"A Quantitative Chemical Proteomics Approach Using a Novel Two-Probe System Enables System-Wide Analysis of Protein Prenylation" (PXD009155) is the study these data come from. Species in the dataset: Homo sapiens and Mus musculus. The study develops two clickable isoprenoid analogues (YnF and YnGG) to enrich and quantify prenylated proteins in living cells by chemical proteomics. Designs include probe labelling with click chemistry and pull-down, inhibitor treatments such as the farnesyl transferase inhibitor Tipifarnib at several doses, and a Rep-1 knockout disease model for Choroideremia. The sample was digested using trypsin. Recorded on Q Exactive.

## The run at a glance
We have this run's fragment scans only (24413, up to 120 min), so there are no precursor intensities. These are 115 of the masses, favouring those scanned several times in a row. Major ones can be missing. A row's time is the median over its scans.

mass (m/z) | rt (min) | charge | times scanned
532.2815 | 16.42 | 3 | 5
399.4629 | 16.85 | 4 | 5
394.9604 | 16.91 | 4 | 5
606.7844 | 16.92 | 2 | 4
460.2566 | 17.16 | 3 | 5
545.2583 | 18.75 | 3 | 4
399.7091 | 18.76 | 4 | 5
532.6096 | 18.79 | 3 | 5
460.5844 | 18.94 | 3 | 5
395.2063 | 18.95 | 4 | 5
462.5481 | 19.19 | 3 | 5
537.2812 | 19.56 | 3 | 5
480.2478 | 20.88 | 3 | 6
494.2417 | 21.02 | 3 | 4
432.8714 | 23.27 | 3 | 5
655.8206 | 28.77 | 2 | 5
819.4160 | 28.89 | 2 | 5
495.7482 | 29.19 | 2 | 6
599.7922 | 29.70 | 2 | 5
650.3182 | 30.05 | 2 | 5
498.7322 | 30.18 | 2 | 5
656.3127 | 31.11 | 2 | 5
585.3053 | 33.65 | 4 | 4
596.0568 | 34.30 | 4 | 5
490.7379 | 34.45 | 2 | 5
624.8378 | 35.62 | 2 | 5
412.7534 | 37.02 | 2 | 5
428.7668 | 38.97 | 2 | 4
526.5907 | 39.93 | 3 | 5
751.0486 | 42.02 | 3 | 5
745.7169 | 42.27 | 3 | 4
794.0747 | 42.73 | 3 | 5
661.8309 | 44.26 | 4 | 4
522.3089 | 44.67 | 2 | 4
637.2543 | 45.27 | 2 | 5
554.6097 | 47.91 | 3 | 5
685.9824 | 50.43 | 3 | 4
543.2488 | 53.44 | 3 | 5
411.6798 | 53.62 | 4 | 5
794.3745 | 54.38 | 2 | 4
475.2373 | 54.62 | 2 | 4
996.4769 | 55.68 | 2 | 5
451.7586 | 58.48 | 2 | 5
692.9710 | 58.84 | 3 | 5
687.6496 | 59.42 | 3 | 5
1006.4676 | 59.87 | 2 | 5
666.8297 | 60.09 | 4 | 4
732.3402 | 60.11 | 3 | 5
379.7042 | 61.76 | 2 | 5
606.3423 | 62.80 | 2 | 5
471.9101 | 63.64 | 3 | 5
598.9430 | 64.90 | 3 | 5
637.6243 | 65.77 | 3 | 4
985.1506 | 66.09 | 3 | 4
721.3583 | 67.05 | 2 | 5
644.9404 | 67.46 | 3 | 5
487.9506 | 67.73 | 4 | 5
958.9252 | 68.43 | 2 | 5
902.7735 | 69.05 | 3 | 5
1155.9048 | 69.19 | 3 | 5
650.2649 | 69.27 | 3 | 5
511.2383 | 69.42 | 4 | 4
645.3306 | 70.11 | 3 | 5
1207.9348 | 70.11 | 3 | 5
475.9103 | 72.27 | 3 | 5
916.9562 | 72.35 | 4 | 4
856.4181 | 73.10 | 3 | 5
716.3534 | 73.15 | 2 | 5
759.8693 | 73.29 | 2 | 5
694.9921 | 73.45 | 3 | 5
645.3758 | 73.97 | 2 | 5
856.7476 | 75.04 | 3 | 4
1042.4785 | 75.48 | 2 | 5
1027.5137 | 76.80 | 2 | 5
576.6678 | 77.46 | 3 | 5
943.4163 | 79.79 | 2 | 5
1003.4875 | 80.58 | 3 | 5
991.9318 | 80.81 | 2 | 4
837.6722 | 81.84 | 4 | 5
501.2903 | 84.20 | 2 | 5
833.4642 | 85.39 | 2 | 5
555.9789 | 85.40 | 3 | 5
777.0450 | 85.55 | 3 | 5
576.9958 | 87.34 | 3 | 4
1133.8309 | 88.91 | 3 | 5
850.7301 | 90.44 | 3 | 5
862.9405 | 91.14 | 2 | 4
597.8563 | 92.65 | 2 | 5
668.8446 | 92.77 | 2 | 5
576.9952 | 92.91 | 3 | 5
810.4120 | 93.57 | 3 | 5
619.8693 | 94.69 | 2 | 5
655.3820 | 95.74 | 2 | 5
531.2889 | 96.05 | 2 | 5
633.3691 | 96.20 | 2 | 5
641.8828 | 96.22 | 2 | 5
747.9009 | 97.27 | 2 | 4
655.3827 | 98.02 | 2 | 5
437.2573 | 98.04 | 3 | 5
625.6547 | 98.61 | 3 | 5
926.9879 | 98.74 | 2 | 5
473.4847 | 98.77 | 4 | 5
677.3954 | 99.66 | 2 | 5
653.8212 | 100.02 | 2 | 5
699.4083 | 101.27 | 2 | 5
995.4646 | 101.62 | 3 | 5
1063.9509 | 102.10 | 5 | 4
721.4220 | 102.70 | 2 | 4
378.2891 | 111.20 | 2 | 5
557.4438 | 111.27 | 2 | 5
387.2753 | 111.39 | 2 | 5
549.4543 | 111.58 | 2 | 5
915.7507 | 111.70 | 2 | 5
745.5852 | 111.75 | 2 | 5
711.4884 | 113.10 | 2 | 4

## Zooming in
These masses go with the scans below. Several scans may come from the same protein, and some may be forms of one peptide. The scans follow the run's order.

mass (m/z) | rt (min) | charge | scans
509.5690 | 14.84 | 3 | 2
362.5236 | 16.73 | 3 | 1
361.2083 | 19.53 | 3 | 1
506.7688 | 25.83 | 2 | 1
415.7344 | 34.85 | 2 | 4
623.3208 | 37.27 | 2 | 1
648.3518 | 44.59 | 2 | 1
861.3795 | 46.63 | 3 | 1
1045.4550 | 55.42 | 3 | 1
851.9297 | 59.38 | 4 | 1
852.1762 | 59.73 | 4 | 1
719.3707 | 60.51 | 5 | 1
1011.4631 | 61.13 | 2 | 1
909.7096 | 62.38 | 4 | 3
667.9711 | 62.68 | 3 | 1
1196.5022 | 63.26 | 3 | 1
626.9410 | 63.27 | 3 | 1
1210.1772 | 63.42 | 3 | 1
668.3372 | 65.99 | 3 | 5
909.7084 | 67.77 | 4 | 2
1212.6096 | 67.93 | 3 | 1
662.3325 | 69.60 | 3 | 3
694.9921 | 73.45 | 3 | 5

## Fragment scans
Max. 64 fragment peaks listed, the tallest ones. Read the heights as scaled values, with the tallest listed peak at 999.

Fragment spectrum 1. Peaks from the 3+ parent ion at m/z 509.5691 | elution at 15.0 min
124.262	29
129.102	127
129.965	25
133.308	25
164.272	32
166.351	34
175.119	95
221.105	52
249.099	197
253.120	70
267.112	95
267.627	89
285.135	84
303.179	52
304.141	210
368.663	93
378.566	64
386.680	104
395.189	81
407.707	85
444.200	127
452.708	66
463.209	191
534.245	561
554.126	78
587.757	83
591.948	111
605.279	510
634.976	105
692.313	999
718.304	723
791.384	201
Explained peaks: y1 +R at 175.119, y2 +Q at 303.179, y3 +C[Carbamidomethyl] at 463.209, y4 +A at 534.245, y4²⁺ at 267.627, y5 +A at 605.279, y6 +S at 692.313, y7 +V at 791.384, b2 +EH at 267.112, b6²⁺ at 368.663, b2-H2O at 249.099, b6-H2O at 718.304, b8-H2O²⁺ at 452.708, int. HF at 285.135
Candidate sequences:
#1 EHFHGQVSAAC[Carbamidomethyl]QR [0.99]
Protein: Ras-related protein Rab-36 (RAB36, O95755)

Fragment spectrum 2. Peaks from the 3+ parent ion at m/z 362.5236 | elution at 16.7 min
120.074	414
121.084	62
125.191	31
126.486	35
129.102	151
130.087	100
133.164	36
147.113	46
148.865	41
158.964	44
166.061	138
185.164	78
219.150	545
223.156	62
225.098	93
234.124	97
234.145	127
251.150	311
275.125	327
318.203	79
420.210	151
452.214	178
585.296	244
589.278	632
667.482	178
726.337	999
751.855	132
Explained peaks: y1 +K at 147.113, y2 +S at 234.145, y4 +SM at 452.214, y5 +H at 589.278, y6 +H at 726.337, y7²⁺ +I at 420.210, y1-H2O at 129.102, y1-NH3 at 130.087, a2 at 219.150, int. IH-CO at 223.156, int. HS at 225.098, int. IH at 251.150, int. HH at 275.125
Candidate sequences:
#1 FVIHHSMSK [0.99]
Protein: ATP-dependent DNA helicase Q1 (RECQL, P46063)

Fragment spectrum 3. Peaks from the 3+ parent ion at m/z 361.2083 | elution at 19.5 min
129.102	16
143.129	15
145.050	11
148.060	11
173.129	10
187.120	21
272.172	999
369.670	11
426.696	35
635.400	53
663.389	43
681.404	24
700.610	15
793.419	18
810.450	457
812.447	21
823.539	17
Explained peaks: y2 +PR at 272.172, y7 at 823.539, b7 at 810.450, b7-NH3 at 793.419
Candidate sequences:
#1 EEKGRLPPR [0.45]
Protein: SH2 domain-containing adapter protein F (SHF, Q7M4L6), if the peptide is right

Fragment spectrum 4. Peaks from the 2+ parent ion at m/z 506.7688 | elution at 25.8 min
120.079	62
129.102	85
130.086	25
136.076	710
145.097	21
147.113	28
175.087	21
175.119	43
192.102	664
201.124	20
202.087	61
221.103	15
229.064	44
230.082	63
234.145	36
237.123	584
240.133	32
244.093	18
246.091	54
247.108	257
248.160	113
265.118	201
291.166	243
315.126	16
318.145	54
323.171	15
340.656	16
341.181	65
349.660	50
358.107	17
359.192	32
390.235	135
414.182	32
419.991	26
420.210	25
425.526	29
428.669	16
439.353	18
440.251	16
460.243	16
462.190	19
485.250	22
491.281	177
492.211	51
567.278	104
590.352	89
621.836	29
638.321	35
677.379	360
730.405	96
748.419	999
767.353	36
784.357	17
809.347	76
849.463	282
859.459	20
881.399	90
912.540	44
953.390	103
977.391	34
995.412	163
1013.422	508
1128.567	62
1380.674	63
Explained peaks: y1 +K at 147.113, y2 +S at 234.145, y3 +G at 291.166, y4 +V at 390.235, y5 +T at 491.281, y6 +V at 590.352, y7 +S at 677.379, y8 +A at 748.419, y9 +T at 849.463, b2 +YT at 265.118, y1-H2O at 129.102, y1-NH3 at 130.086, y8-H2O at 730.405, b2-H2O at 247.108, b3-H2O at 318.145, a2 at 237.123, int. VT at 201.124, int. TASV at 359.192, Y immonium at 136.076
Candidate sequences:
#1 YTASVTVGSK [0.99]
Protein: Rho-related GTP-binding protein RhoF (RHOF, Q9HBH0)

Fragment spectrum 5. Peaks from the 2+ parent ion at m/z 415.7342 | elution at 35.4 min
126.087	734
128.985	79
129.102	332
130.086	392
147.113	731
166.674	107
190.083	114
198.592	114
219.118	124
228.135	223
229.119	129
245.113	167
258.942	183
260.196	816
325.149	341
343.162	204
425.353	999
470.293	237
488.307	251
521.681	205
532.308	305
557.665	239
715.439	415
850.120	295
Explained peaks: y1 +K at 147.113, y2 +L at 260.196, y4 +DL at 488.307, y6 +IN at 715.439, b2 +DI at 229.119, b3 +N at 343.162, y1-H2O at 129.102, y1-NH3 at 130.086, y4-H2O at 470.293, b3-H2O at 325.149, int. IN at 228.135
Candidate sequences:
#1 DINDLLK [0.40]
#2 DINDILK [0.40]
#3 INDLDLK [0.15]
Protein: EF-hand calcium binding domain 3 (Efcab3, A0A1D5RLM8, Mus musculus), if the peptide is right

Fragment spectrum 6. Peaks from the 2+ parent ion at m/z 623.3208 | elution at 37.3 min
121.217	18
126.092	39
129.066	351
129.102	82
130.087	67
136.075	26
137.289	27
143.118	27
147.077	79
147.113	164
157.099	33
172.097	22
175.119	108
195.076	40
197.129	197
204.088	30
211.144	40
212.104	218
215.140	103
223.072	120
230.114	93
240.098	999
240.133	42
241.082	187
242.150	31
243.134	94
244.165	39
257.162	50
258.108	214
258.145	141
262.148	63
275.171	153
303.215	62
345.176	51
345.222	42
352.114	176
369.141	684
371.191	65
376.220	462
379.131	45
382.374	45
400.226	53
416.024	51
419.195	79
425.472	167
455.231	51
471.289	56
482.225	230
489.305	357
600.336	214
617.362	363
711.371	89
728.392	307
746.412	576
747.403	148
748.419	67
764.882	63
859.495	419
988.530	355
Explained peaks: y1 +K at 147.113, y2 +Q at 275.171, y3 +T at 376.220, y4 +L at 489.305, y5 +Q at 617.362, y6 +E at 746.412, y7 +L at 859.495, y8 +E at 988.530, b2 +EQ at 258.108, y1-H2O at 129.102, y1-NH3 at 130.087, y2-H2O at 257.162, y2-NH3 at 258.145, y4-H2O at 471.289, y5-NH3 at 600.336, y6-H2O at 728.392, b2-H2O at 240.098, b2-NH3 at 241.082, b3-H2O at 369.141, b4-H2O at 482.225, a2 at 230.114, int. LT-H2O at 197.129, int. LT at 215.140, int. QL at 242.150, int. EL at 243.134, int. QEL at 371.191
Candidate sequences:
#1 EQELEQLTQK [0.99]
Protein: EF-hand calcium-binding domain-containing protein 4B (CRACR2A, Q9BSW2)

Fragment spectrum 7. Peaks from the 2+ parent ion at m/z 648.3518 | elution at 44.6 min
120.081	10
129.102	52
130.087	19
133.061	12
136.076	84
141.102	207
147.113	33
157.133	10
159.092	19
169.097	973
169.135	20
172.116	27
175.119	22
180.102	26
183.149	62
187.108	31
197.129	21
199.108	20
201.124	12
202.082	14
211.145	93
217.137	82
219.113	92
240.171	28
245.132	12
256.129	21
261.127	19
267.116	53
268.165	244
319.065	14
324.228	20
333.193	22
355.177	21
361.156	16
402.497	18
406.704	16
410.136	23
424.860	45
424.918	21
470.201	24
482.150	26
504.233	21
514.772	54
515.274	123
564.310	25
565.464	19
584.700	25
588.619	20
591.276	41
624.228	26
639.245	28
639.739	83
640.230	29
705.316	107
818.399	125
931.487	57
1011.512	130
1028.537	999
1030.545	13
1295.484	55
Explained peaks: y1 +K at 147.113, y5 at 591.276, y6 +N at 705.316, y7 +L at 818.399, y8 +L at 931.487, y9 +P at 1028.537, y9²⁺ at 514.772, y10²⁺ +V at 564.310, b2 +PA at 169.097, b3 +V at 268.165, y1-H2O at 129.102, y1-NH3 at 130.087, y9-NH3 at 1011.512, a2 at 141.102, a3 at 240.171, int. VP-CO at 169.135, int. PL-CO at 183.149, int. VP at 197.129, int. NS at 202.082, int. PL at 211.145, int. PLL at 324.228
Candidate sequences:
#1 PAVPLLNSNNEK [0.99]
Protein: Platelet endothelial cell adhesion molecule (PECAM1, P16284)

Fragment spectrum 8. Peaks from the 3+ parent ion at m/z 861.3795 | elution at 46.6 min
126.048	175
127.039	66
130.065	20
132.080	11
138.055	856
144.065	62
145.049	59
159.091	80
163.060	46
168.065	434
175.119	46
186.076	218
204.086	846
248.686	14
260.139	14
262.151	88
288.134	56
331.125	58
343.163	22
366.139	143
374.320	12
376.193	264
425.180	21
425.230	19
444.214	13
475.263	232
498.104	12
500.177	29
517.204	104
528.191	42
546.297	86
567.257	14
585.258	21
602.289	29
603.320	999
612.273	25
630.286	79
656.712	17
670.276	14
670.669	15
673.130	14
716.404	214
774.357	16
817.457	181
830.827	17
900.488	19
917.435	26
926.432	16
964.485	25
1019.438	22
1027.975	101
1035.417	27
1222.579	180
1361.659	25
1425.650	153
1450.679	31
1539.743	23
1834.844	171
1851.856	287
Explained peaks: y1 +R at 175.119, y2 +S at 262.151, y3 +N at 376.193, y4 +V at 475.263, y5 +A at 546.297, y6 +G at 603.320, y7 +I at 716.404, y8 +T at 817.457, y9 +M[Oxidation] at 964.485, y12 +GSN at 1222.579, b2 +WT at 288.134, b4 +ND at 517.204, b5 +L at 630.286, b9 at 1035.417, y9-CH4SO at 900.488, y15-NH3²⁺ at 774.357, b4-NH3 at 500.177, b6-NH3 at 670.276, a2 at 260.139, a5 at 602.289, HexNAc fragment oxonium at 138.055, HexNAc fragment oxonium at 144.065, HexNAc-2H2O oxonium at 168.065, HexNAc-H2O oxonium at 186.076, HexNAc oxonium at 204.086, HexHexNAc oxonium at 366.139, Hex2HexNAc oxonium at 528.191, Y0²⁺ at 926.432, Y1²⁺ at 1027.975, Y0 at 1851.856, int. TND at 331.125, int. NDL at 343.163, W immonium at 159.091
Candidate sequences:
#1 WTNDLGSN[Glycan:HexNAc2Hex2]M[Oxidation]TIGAVNSR [0.90]
Protein: Avidin (AVD, P02701, Gallus gallus), a common contaminant

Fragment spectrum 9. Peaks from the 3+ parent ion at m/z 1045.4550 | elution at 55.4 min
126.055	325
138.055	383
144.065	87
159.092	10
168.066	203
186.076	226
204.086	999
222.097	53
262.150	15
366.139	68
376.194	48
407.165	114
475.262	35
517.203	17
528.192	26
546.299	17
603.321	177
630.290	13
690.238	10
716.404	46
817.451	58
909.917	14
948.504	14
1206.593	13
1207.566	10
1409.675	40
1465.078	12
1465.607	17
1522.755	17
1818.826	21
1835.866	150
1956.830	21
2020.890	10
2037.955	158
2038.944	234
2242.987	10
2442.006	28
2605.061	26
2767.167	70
Explained peaks: y2 +SR at 262.150, y3 +N at 376.194, y4 +V at 475.262, y5 +A at 546.299, y6 +G at 603.321, y7 +I at 716.404, y8 +T at 817.451, y12 at 1206.593, b4 at 517.203, b5 +L at 630.290, HexNAc fragment oxonium at 138.055, HexNAc fragment oxonium at 144.065, HexNAc-2H2O oxonium at 168.066, HexNAc-H2O oxonium at 186.076, HexNAc oxonium at 204.086, HexHexNAc oxonium at 366.139, Hex2HexNAc oxonium at 528.192, Y0 at 1835.866, Y1 at 2038.944, W immonium at 159.092
Candidate sequences:
#1 WTNDLGSN[Glycan:HexNAc4Hex3]MTIGAVNSR [0.90]
Protein: Avidin (AVD, P02701, Gallus gallus), a common contaminant

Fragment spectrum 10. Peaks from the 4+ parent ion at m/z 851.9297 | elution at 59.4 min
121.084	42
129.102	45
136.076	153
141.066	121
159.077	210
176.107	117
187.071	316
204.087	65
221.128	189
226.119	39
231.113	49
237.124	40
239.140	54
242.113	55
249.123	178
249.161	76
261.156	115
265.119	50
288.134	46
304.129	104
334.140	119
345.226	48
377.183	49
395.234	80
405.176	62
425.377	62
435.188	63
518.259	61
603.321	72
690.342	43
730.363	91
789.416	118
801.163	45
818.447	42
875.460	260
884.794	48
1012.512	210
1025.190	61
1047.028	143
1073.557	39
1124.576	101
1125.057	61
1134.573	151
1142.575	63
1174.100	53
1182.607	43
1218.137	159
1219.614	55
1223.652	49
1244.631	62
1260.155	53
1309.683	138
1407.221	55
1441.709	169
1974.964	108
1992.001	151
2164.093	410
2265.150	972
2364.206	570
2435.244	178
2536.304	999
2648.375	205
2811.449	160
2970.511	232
Explained peaks: y2 +NK at 261.156, y7 at 818.447, y8 +G at 875.460, y9 +H at 1012.512, y12 +SPL at 1309.683, y18 at 1992.001, y19²⁺ +T at 1047.028, y20 +A at 2164.093, y21 +T at 2265.150, y22 +V at 2364.206, y22²⁺ at 1182.607, y23 +A at 2435.244, y23²⁺ at 1218.137, y24 +T at 2536.304, y28 at 2970.511, y30³⁺ +FT at 1073.557, b2 +GE at 187.071, b3 +F at 334.140, b4 +T at 435.188, y1-H2O at 129.102, y11-NH3²⁺ at 603.321, y18-NH3 at 1974.964, y21-NH3²⁺ at 1124.576, y22-NH3²⁺ at 1174.100, y24-NH3²⁺ at 1260.155, a2 at 159.077, int. FT-CO at 221.128, int. FT-H2O at 231.113, int. TY-CO at 237.124, int. ATS[Dehydrated] at 242.113, int. FT at 249.123, int. TY at 265.119, Y immonium at 136.076
Candidate sequences:
#1 GEFTGTYITAVTATS[Dehydrated]NEIKESPLHGTQNTINK [0.15]
#2 GEFTGTYITAVTATSNEIKE[Dehydrated]SPLHGTQNTINK [0.10]
#3 GEFTGTYITAVTATSNE[Dehydrated]IKESPLHGTQNTINK [0.10]
Same sequence; the site is what is uncertain.
Protein: Avidin (AVD, P02701, Gallus gallus), a common contaminant, if the peptide is right

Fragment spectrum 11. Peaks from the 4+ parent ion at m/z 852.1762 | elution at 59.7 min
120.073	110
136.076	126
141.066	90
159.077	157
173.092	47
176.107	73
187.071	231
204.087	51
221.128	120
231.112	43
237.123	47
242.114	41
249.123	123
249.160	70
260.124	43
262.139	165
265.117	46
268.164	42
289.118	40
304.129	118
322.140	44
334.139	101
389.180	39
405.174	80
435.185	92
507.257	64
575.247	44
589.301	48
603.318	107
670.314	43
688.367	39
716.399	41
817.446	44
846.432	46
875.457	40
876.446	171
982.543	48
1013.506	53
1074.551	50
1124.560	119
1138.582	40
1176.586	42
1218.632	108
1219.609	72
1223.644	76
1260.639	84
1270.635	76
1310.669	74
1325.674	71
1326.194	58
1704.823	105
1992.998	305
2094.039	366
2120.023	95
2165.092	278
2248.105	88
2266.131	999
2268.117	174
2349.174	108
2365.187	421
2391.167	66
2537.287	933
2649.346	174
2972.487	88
Explained peaks: y11²⁺ at 603.318, y18 at 1992.998, y19 +T at 2094.039, y20 +A at 2165.092, y21 +T at 2266.131, y22 +V at 2365.187, y23²⁺ +A at 1218.632, y24 +T at 2537.287, y24³⁺ at 846.432, y25²⁺ +I at 1325.674, b2 +GE at 187.071, b3 +F at 334.139, b4 +T at 435.185, y21-H2O at 2248.105, y21-H2O²⁺ at 1124.560, y24-NH3²⁺ at 1260.639, b6-H2O at 575.247, a2 at 159.077, int. TA at 173.092, int. FT-CO at 221.128, int. FT-H2O at 231.112, int. TY-CO at 237.123, int. TGT-H2O at 242.114, int. FT at 249.123, int. TGT at 260.124, int. TY at 265.117, int. GTY-H2O at 304.129, int. GTY at 322.140, Y immonium at 136.076
Candidate sequences:
#1 GEFTGTYITAVTATSNEIKESPLHGTQNTIN[Ammonia-loss]K [0.10]
#2 GEFTGTYITAVTATSNEIKESPLHGTQN[Ammonia-loss]TINK [0.10]
#3 GEFTGTYITAVTATSNEIKESPLHGTQ[Ammonia-loss]NTINK [0.05]
Same sequence; the site is what is uncertain.
Protein: Avidin (AVD, P02701, Gallus gallus), a common contaminant, if the peptide is right

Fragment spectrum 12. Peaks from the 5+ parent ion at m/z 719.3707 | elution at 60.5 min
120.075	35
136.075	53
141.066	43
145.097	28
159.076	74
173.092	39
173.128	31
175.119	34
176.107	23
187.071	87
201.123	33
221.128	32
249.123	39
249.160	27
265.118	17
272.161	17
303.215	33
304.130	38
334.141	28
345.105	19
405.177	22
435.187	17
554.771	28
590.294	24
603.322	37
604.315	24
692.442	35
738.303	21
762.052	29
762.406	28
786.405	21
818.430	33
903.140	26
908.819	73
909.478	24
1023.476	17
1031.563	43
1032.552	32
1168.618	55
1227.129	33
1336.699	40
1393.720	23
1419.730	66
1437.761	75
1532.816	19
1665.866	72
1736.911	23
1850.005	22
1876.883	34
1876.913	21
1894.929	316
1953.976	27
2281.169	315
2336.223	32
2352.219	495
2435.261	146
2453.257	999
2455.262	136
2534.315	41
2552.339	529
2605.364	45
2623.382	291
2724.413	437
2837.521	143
Explained peaks: y1 +R at 175.119, y2 +K at 303.215, y9 at 1031.563, y10 +H at 1168.618, y15 at 1736.911, y16 +I at 1850.005, y20 at 2281.169, y21 +A at 2352.219, y22 +T at 2453.257, y22²⁺ at 1227.129, y22³⁺ at 818.430, y23 +V at 2552.339, y24 +A at 2623.382, y25 +T at 2724.413, y25³⁺ at 908.819, y26 +I at 2837.521, b2 +GE at 187.071, b3 +F at 334.141, b4 +T at 435.187, y22-H2O at 2435.261, y23-H2O at 2534.315, y24-H2O at 2605.364, b7-H2O at 738.303, b10-H2O at 1023.476, a2 at 159.076, int. TA-CO at 145.097, int. TA at 173.092, int. VT-CO at 173.128, int. VT at 201.123, int. FT-CO at 221.128, int. FT at 249.123, int. TY at 265.118, int. K[Methyl]E at 272.161, Y immonium at 136.075
Candidate sequences:
#1 GEFTGTYITAVTATSNEIK[Methyl]ESPLHGTQNTINKR [0.50]
#2 GEFTGTYITAVTATSNEIKE[Methyl]SPLHGTQNTINKR [0.20]
#3 GEFTGTYITAVTATSNE[Methyl]IKESPLHGTQNTINKR [0.10]
Same sequence; the site is what is uncertain.
Protein: Avidin (AVD, P02701, Gallus gallus), a common contaminant, if the peptide is right

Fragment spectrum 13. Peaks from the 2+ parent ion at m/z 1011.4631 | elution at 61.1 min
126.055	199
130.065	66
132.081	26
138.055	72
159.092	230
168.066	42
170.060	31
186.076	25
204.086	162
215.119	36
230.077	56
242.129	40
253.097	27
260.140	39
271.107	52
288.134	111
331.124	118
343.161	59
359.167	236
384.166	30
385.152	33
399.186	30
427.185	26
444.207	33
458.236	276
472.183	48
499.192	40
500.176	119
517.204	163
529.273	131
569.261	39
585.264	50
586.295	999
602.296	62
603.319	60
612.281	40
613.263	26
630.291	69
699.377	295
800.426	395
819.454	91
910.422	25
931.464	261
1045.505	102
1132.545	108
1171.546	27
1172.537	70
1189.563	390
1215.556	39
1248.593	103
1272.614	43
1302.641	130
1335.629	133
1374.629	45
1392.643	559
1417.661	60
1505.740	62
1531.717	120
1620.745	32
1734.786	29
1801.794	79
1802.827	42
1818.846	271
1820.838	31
Explained peaks: y12 at 1248.593, y13 +S at 1335.629, y14 +G at 1392.643, y15 +L at 1505.740, y16 +D at 1620.745, y17 +N at 1734.786, b2 +WT at 288.134, b4 +ND at 517.204, b5 +L at 630.291, y14-H2O at 1374.629, y18-NH3 at 1818.846, b3-H2O at 384.166, b3-NH3 at 385.152, b4-H2O at 499.192, b4-NH3 at 500.176, b5-H2O at 612.281, b5-NH3 at 613.263, b11-H2O at 1215.556, a2 at 260.140, a5 at 602.296, int. TND at 331.124, int. NDL at 343.161, int. TNDL at 444.207, W immonium at 159.092
Candidate sequences:
#1 WTNDLGSNMTIGAVNSRGE [0.90]
Protein: Avidin (AVD, P02701, Gallus gallus), a common contaminant

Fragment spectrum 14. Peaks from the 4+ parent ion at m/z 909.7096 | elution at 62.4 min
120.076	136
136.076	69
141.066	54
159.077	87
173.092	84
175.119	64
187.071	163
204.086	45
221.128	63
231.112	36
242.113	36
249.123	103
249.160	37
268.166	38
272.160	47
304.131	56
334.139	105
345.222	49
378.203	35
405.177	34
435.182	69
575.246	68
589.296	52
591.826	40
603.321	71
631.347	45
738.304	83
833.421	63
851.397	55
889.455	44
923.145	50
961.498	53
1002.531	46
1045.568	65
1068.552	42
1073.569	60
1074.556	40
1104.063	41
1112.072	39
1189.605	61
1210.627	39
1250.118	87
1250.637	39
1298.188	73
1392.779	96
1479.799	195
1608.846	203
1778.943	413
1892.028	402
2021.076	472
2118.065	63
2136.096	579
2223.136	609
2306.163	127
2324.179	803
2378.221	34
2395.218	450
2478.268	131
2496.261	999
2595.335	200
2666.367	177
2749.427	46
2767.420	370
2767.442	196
Explained peaks: y1 +R at 175.119, y18 at 2136.096, y18²⁺ at 1068.552, y19 +S at 2223.136, y19²⁺ at 1112.072, y20 +T at 2324.179, y21 +A at 2395.218, y22 +T at 2496.261, y23 +V at 2595.335, y23²⁺ at 1298.188, y24 +A at 2666.367, y24³⁺ at 889.455, y25 +T at 2767.442, y25³⁺ at 923.145, b2 +GE at 187.071, b3 +F at 334.139, b4 +T at 435.182, y17-H2O²⁺ at 1002.531, y18-H2O at 2118.065, y20-H2O at 2306.163, y21-NH3 at 2378.221, y21-NH3²⁺ at 1189.605, y22-H2O at 2478.268, y25-H2O at 2749.427, b6-H2O at 575.246, b7-H2O at 738.304, b8-H2O at 851.397, a2 at 159.077, int. TA at 173.092, int. FT-CO at 221.128, int. FT-H2O at 231.112, int. FT at 249.123, int. TAV at 272.160, int. TYI at 378.203, Y immonium at 136.076
Candidate sequences:
#1 GEFTGTYITAVTATSNEIKESPLH[Carbamidomethyl]GTQNTINKR [0.15]
#2 GEFTGTYITAVTATSNEIKESPLHGTQNTINK[Carbamidomethyl]R [0.10]
#3 GEFTGTYITAVTATSNEIK[Carbamidomethyl]ESPLHGTQNTINKR [0.05]
Same sequence; the site is what is uncertain.
Protein: Avidin (AVD, P02701, Gallus gallus), a common contaminant, if the peptide is right

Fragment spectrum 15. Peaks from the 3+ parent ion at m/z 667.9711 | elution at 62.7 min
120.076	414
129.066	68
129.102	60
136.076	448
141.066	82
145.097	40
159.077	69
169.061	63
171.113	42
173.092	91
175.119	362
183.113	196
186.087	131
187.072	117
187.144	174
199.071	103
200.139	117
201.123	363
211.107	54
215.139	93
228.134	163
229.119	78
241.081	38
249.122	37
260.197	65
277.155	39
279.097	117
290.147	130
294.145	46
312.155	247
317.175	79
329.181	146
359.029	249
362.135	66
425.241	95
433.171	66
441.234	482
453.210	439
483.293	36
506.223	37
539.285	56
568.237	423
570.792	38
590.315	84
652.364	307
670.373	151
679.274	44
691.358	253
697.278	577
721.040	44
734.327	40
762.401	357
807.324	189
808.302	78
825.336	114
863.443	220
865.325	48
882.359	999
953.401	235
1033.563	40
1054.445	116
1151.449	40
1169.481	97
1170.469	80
Explained peaks: y1 +R at 175.119, y2 +D at 290.147, y3 +Y at 453.210, y4 +D at 568.237, y5 +E at 697.278, y6 +Q at 825.336, y7 +G at 882.359, y8 +A at 953.401, y9 +T at 1054.445, y10 +D at 1169.481, b2 +EV at 229.119, b6 at 670.373, y5-H2O at 679.274, y6-H2O at 807.324, y6-NH3 at 808.302, y7-NH3 at 865.325, y7-NH3²⁺ at 433.171, y10-H2O at 1151.449, b2-H2O at 211.107, b3-H2O at 312.155, b4-H2O at 425.241, b5-H2O at 539.285, b6-H2O at 652.364, a2 at 201.123, int. AG at 129.066, int. TA-CO at 145.097, int. TA at 173.092, int. GQ at 186.087, int. TL-CO at 187.144, int. LN-CO at 200.139, int. TL at 215.139, int. LN at 228.134, int. LY at 277.155, int. YD at 279.097, int. TLN at 329.181, int. NLYD at 506.223, Y immonium at 136.076
Candidate sequences:
#1 EVTLNLYDTAGQEDYDR [0.99]
Protein: Rho-related GTP-binding protein RhoF (RHOF, Q9HBH0)

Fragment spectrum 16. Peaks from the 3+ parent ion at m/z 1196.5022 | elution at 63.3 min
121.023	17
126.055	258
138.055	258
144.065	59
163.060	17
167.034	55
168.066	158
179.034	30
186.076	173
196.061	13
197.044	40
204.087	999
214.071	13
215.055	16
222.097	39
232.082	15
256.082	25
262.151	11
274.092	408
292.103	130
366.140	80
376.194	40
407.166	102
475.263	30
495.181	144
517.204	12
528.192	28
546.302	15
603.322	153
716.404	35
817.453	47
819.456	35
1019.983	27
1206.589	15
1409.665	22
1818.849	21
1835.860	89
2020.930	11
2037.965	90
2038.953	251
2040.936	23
Explained peaks: y2 +SR at 262.151, y3 +N at 376.194, y4 +V at 475.263, y5 +A at 546.302, y6 +G at 603.322, y7 +I at 716.404, y8 +T at 817.453, y12 at 1206.589, b4 at 517.204, HexNAc fragment oxonium at 138.055, HexNAc fragment oxonium at 144.065, HexNAc-2H2O oxonium at 168.066, HexNAc-H2O oxonium at 186.076, HexNAc oxonium at 204.087, NeuAc-H2O oxonium at 274.092, NeuAc oxonium at 292.103, HexHexNAc oxonium at 366.140, Hex2HexNAc oxonium at 528.192, Y1²⁺ at 1019.983, Y0 at 1835.860, Y1 at 2038.953
Candidate sequences:
#1 WTNDLGSN[Glycan:HexNAc4Hex4NeuAc1]MTIGAVNSR [0.90]
Protein: Avidin (AVD, P02701, Gallus gallus), a common contaminant

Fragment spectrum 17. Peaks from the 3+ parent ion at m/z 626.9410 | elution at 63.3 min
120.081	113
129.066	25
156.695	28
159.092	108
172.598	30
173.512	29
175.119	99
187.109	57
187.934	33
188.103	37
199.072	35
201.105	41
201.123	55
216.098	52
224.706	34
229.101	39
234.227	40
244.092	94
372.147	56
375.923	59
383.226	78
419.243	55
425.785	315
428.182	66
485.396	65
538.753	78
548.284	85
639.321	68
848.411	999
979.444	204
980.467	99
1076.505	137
Explained peaks: y1 +R at 175.119, y3 +MI at 419.243, y4 +E at 548.284, y7 +GGW at 848.411, y8 +M at 979.444, y9 +P at 1076.505, y9²⁺ at 538.753, b2 +NT at 216.098, b2-NH3 at 199.072, a2 at 188.103, int. PM-CO at 201.105, int. PM at 229.101, int. QD at 244.092, W immonium at 159.092
Candidate sequences:
#1 NTSEQDQPMGGWEMIR [0.90]
Protein: Lamin-B1 (LMNB1, P20700)

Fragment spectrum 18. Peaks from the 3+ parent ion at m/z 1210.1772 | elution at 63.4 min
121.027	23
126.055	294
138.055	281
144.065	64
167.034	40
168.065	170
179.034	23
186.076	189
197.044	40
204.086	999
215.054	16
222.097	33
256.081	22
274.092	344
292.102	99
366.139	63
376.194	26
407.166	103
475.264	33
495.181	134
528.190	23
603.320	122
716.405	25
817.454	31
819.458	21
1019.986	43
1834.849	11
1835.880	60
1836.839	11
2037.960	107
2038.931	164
Explained peaks: y3 +NSR at 376.194, y4 +V at 475.264, y6 +GA at 603.320, y7 +I at 716.405, y8 +T at 817.454, HexNAc fragment oxonium at 138.055, HexNAc fragment oxonium at 144.065, HexNAc-2H2O oxonium at 168.065, HexNAc-H2O oxonium at 186.076, HexNAc oxonium at 204.086, NeuAc-H2O oxonium at 274.092, NeuAc oxonium at 292.102, HexHexNAc oxonium at 366.139, Hex2HexNAc oxonium at 528.190, Y1²⁺ at 1019.986, Y0 at 1835.880
Candidate sequences:
#1 WTNDLGSN[Glycan:HexNAc5Hex3NeuAc1]MTIGAVNSR [0.90]
Protein: Avidin (AVD, P02701, Gallus gallus), a common contaminant

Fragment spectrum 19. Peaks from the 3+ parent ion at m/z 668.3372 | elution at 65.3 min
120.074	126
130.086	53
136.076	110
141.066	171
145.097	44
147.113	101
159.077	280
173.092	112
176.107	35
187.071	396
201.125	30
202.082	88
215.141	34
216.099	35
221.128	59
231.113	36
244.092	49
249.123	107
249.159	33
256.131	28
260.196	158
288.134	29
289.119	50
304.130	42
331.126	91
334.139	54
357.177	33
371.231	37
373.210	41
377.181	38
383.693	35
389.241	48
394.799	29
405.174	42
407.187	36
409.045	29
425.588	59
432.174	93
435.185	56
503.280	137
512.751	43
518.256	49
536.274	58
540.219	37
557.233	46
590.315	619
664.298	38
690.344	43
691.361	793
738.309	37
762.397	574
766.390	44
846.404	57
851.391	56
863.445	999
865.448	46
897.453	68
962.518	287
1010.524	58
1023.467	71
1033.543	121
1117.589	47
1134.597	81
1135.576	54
Explained peaks: y1 +K at 147.113, y2 +I at 260.196, y3 +E at 389.241, y4 +N at 503.280, y5 +S at 590.315, y6 +T at 691.361, y7 +A at 762.397, y8 +T at 863.445, y9 +V at 962.518, y10 +A at 1033.543, y11 +T at 1134.597, b2 +GE at 187.071, b3 +F at 334.139, b4 +T at 435.185, y1-NH3 at 130.086, y3-H2O at 371.231, b7-H2O at 738.309, b8-H2O at 851.391, b10-H2O at 1023.467, a2 at 159.077, int. TA-CO at 145.097, int. TA at 173.092, int. VT at 201.125, int. SN at 202.082, int. NE-CO at 216.099, int. FT-CO at 221.128, int. FT-H2O at 231.113, int. NE at 244.092, int. FT at 249.123, int. SNE at 331.126, int. NEI at 357.177, int. TAVT at 373.210, int. TSNE at 432.174, Y immonium at 136.076
Candidate sequences:
#1 GEFTGTYITAVTATSNEIK [0.99]
Protein: Avidin (AVD, P02701, Gallus gallus), a common contaminant

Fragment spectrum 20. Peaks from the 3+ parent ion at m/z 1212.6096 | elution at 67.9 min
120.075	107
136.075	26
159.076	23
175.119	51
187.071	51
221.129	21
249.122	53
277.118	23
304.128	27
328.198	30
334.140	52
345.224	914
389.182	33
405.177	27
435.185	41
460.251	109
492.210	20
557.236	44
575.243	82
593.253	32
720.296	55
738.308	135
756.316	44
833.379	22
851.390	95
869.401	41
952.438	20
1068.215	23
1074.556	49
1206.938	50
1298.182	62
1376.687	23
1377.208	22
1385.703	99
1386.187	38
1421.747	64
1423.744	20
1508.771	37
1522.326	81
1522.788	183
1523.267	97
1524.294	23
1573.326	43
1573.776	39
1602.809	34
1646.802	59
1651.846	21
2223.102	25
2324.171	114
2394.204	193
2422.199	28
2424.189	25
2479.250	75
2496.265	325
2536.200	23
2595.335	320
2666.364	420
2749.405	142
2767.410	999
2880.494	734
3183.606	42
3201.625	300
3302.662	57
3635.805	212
Explained peaks: y1 +R at 175.119, y13 at 1522.788, y14 +E at 1651.846, y19 at 2223.102, y20 +T at 2324.171, y22 +TA at 2496.265, y23 +V at 2595.335, y23²⁺ at 1298.182, y24 +A at 2666.364, y25 +T at 2767.410, y26 +I at 2880.494, y29 +GTY at 3201.625, y30 +T at 3302.662, b2 +GE at 187.071, b3 +F at 334.140, b4 +T at 435.185, b5 +G at 492.210, b6 +T at 593.253, b7 +Y at 756.316, b8 +I at 869.401, y22-NH3 at 2479.250, y25-H2O at 2749.405, y29-H2O at 3183.606, b6-H2O at 575.243, b7-H2O at 738.308, b8-H2O at 851.390, b9-H2O at 952.438, a2 at 159.076, parent-NH3³⁺ at 1206.938, parent at 3635.805, int. FT-CO at 221.129, int. FT at 249.122, int. EF at 277.118, Y immonium at 136.075
Candidate sequences:
#1 GEFTGTYITAVTATSNEIKESPLH[Carbamidomethyl]GTQNTINKR [0.20]
#2 GEFTGTYITAVTATSNEIKESPLHGTQNTINK[Carbamidomethyl]R [0.10]
Same sequence; the site is what is uncertain.
Protein: Avidin (AVD, P02701, Gallus gallus), a common contaminant, if the peptide is right

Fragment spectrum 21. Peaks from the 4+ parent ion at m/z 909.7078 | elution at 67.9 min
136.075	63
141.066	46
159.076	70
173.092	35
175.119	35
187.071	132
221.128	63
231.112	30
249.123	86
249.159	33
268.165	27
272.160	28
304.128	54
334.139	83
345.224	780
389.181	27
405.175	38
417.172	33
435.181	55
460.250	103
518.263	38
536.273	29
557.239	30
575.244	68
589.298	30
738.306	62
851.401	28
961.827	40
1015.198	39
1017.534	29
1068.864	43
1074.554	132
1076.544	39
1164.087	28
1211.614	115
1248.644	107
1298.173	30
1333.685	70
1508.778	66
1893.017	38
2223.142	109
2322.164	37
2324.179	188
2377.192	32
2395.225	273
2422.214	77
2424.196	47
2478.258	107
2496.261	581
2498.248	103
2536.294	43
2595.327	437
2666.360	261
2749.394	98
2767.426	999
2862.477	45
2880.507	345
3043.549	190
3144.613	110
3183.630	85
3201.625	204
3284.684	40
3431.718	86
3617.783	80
Explained peaks: y1 +R at 175.119, y16 at 1893.017, y19 +SNE at 2223.142, y20 +T at 2324.179, y21 +A at 2395.225, y22 +T at 2496.261, y22²⁺ at 1248.644, y23 +V at 2595.327, y23²⁺ at 1298.173, y24 +A at 2666.360, y24²⁺ at 1333.685, y25 +T at 2767.426, y26 +I at 2880.507, y27 +Y at 3043.549, y27³⁺ at 1015.198, y28 +T at 3144.613, y29 +G at 3201.625, b2 +GE at 187.071, b3 +F at 334.139, b4 +T at 435.181, y21-H2O at 2377.192, y22-H2O at 2478.258, y25-H2O at 2749.394, y26-H2O at 2862.477, y29-H2O at 3183.630, y30-H2O at 3284.684, y31-H2O at 3431.718, b4-H2O at 417.172, b6-H2O at 575.244, b7-H2O at 738.306, b8-H2O at 851.401, a2 at 159.076, int. TA at 173.092, int. FT-CO at 221.128, int. FT-H2O at 231.112, int. FT at 249.123, int. TAV at 272.160, Y immonium at 136.075
Candidate sequences:
#1 GEFTGTYITAVTATSNEIKESPLH[Carbamidomethyl]GTQNTINKR [0.15]
#2 GEFTGTYITAVTATSNEIKESPLHGTQNTINK[Carbamidomethyl]R [0.10]
#3 GEFTGTYITAVTATSNEIK[Carbamidomethyl]ESPLHGTQNTINKR [0.05]
Same sequence; the site is what is uncertain.
Protein: Avidin (AVD, P02701, Gallus gallus), a common contaminant, if the peptide is right

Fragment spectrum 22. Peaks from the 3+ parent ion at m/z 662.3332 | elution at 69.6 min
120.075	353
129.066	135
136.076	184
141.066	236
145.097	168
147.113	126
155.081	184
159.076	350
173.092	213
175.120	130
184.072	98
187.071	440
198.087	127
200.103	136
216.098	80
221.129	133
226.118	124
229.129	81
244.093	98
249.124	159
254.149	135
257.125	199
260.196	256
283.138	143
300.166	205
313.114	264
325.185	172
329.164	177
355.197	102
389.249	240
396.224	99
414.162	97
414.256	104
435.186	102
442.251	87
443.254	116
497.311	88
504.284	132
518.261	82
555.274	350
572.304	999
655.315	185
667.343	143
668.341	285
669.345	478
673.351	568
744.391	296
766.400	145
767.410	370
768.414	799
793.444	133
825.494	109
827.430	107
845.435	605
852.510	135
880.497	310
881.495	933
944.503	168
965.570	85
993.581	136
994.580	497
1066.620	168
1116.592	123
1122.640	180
Against scan 19, the neutral mass is about 18.01 Da lighter. The peaks in common include that scan's b2, b4, y1 and y2. Moved by the same mass: scan 19's y5 to 572.304, y6 to 673.351, y7 to 744.391, y8 to 845.435, y9 to 944.503.
Explained peaks: y1 +K at 147.113, y2 +I at 260.196, y5 +S[Dehydrated]NE at 572.304, y6 +T at 673.351, y7 +A at 744.391, y8 +T at 845.435, y9 +V at 944.503, y11 +TA at 1116.592, b2 +GE at 187.071, b4 +FT at 435.186, y5-NH3 at 555.274, y8-H2O at 827.430, a2 at 159.076, int. S[Dehydrated]NE at 313.114, int. TS[Dehydrated]NE at 414.162, Y immonium at 136.076
Candidate sequences:
#1 GEFTGTYITAVTATS[Dehydrated]NEIK [0.50]
#2 GEFTGTYITAVTATSNE[Dehydrated]IK [0.35]
Same sequence; the site is what is uncertain.
Protein: Avidin (AVD, P02701, Gallus gallus), a common contaminant

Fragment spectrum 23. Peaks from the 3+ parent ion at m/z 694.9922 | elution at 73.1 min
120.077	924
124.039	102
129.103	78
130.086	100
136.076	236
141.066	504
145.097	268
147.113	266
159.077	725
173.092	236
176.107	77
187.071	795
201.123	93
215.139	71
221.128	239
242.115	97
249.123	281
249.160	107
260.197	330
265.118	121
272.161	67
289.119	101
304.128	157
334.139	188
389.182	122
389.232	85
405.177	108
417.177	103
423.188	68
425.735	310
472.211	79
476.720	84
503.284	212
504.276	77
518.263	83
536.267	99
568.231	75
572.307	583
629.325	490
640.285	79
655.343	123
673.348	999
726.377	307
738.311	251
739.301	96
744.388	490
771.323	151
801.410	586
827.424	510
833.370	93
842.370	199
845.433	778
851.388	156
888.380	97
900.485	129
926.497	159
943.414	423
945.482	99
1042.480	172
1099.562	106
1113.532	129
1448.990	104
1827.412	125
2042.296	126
Relative to scan 19, this peptide measures about 79.96 Da heavier. Recurring here: scan 19's b2, b3, y1, y2 and y4. Shifted by that mass: that scan's y6 to 771.323, y7 to 842.370, y8 to 943.414, y9 to 1042.480, y10 to 1113.532.
Explained peaks: y1 +K at 147.113, y2 +I at 260.197, y4 +NE at 503.284, y6 +TS[Phospho] at 771.323, y7 +A at 842.370, y8 +T at 943.414, y8²⁺ at 472.211, y9 +V at 1042.480, y10 +A at 1113.532, b2 +GE at 187.071, b3 +F at 334.139, y1-H2O at 129.103, y1-NH3 at 130.086, y5-H3PO4 at 572.307, y6-H3PO4 at 673.348, y7-H3PO4 at 744.388, y8-H3PO4 at 845.433, b4-H2O at 417.177, b7-H2O at 738.311, b8-H2O at 851.388, a2 at 159.077, int. TA-CO at 145.097, int. TA at 173.092, int. VT at 201.123, int. IT at 215.139, int. FT-CO at 221.128, int. FT at 249.123, int. TY at 265.118, int. TAV at 272.161, int. TGTY at 423.188, Y immonium at 136.076
Candidate sequences:
#1 GEFTGTYITAVTATS[Phospho]NEIK [0.95]
Protein: Avidin (AVD, P02701, Gallus gallus), a common contaminant

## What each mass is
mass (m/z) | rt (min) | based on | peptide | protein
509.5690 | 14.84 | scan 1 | EHFHGQVSAAC[Carbamidomethyl]QR | RAB36
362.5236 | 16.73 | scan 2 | FVIHHSMSK | RECQL
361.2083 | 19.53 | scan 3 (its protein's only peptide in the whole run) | EEKGRLPPR (only a guess) | SHF, if the peptide is right (rests on one peptide)
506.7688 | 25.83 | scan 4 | YTASVTVGSK | RHOF
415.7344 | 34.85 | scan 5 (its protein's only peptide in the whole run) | DINDLLK (only a guess) | Efcab3, if the peptide is right (rests on one peptide)
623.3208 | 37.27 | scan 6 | EQELEQLTQK | CRACR2A
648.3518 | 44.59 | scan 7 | PAVPLLNSNNEK | PECAM1
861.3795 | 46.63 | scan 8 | WTNDLGSN[Glycan:HexNAc2Hex2]M[Oxidation]TIGAVNSR | AVD of Gallus gallus, a contaminant
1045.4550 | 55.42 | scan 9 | WTNDLGSN[Glycan:HexNAc4Hex3]MTIGAVNSR | AVD of Gallus gallus, a contaminant
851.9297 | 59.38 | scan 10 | GEFTGTYITAVTATS[Dehydrated]NEIKESPLHGTQNTINK (only a guess) | AVD of Gallus gallus, a contaminant, if the peptide is right
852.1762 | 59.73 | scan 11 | GEFTGTYITAVTATSNEIKESPLHGTQNTIN[Ammonia-loss]K (only a guess) | AVD of Gallus gallus, a contaminant, if the peptide is right
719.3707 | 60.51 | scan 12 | GEFTGTYITAVTATSNEIK[Methyl]ESPLHGTQNTINKR (uncertain) | AVD of Gallus gallus, a contaminant, if the peptide is right
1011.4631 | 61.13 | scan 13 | WTNDLGSNMTIGAVNSRGE | AVD of Gallus gallus, a contaminant
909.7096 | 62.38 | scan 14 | GEFTGTYITAVTATSNEIKESPLH[Carbamidomethyl]GTQNTINKR (only a guess) | AVD of Gallus gallus, a contaminant, if the peptide is right
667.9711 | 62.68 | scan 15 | EVTLNLYDTAGQEDYDR | RHOF
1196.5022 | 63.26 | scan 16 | WTNDLGSN[Glycan:HexNAc4Hex4NeuAc1]MTIGAVNSR | AVD of Gallus gallus, a contaminant
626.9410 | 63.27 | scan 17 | NTSEQDQPMGGWEMIR | LMNB1
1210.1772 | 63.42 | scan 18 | WTNDLGSN[Glycan:HexNAc5Hex3NeuAc1]MTIGAVNSR | AVD of Gallus gallus, a contaminant
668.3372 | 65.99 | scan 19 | GEFTGTYITAVTATSNEIK | AVD of Gallus gallus, a contaminant
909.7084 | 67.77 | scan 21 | GEFTGTYITAVTATSNEIKESPLH[Carbamidomethyl]GTQNTINKR (only a guess) | AVD of Gallus gallus, a contaminant, if the peptide is right
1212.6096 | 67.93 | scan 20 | GEFTGTYITAVTATSNEIKESPLH[Carbamidomethyl]GTQNTINKR (only a guess) | AVD of Gallus gallus, a contaminant, if the peptide is right
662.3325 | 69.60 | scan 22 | GEFTGTYITAVTATS[Dehydrated]NEIK (site uncertain) | AVD of Gallus gallus, a contaminant
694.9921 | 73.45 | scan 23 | GEFTGTYITAVTATS[Phospho]NEIK | AVD of Gallus gallus, a contaminant

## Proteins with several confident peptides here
- Scans 4 and 15: 2 peptides of Rho-related GTP-binding protein RhoF (RHOF, Q9HBH0). These scans cover residues 56-82 of its 211 residues.
- Scans 8, 9, 13, 16, 18, 19, 22 and 23: 3 peptides of Avidin (AVD, P02701, Gallus gallus), a common contaminant. These scans cover residues 34-69 of its 152 residues. Scans 10, 11, 12, 14, 20 and 21 may belong here too.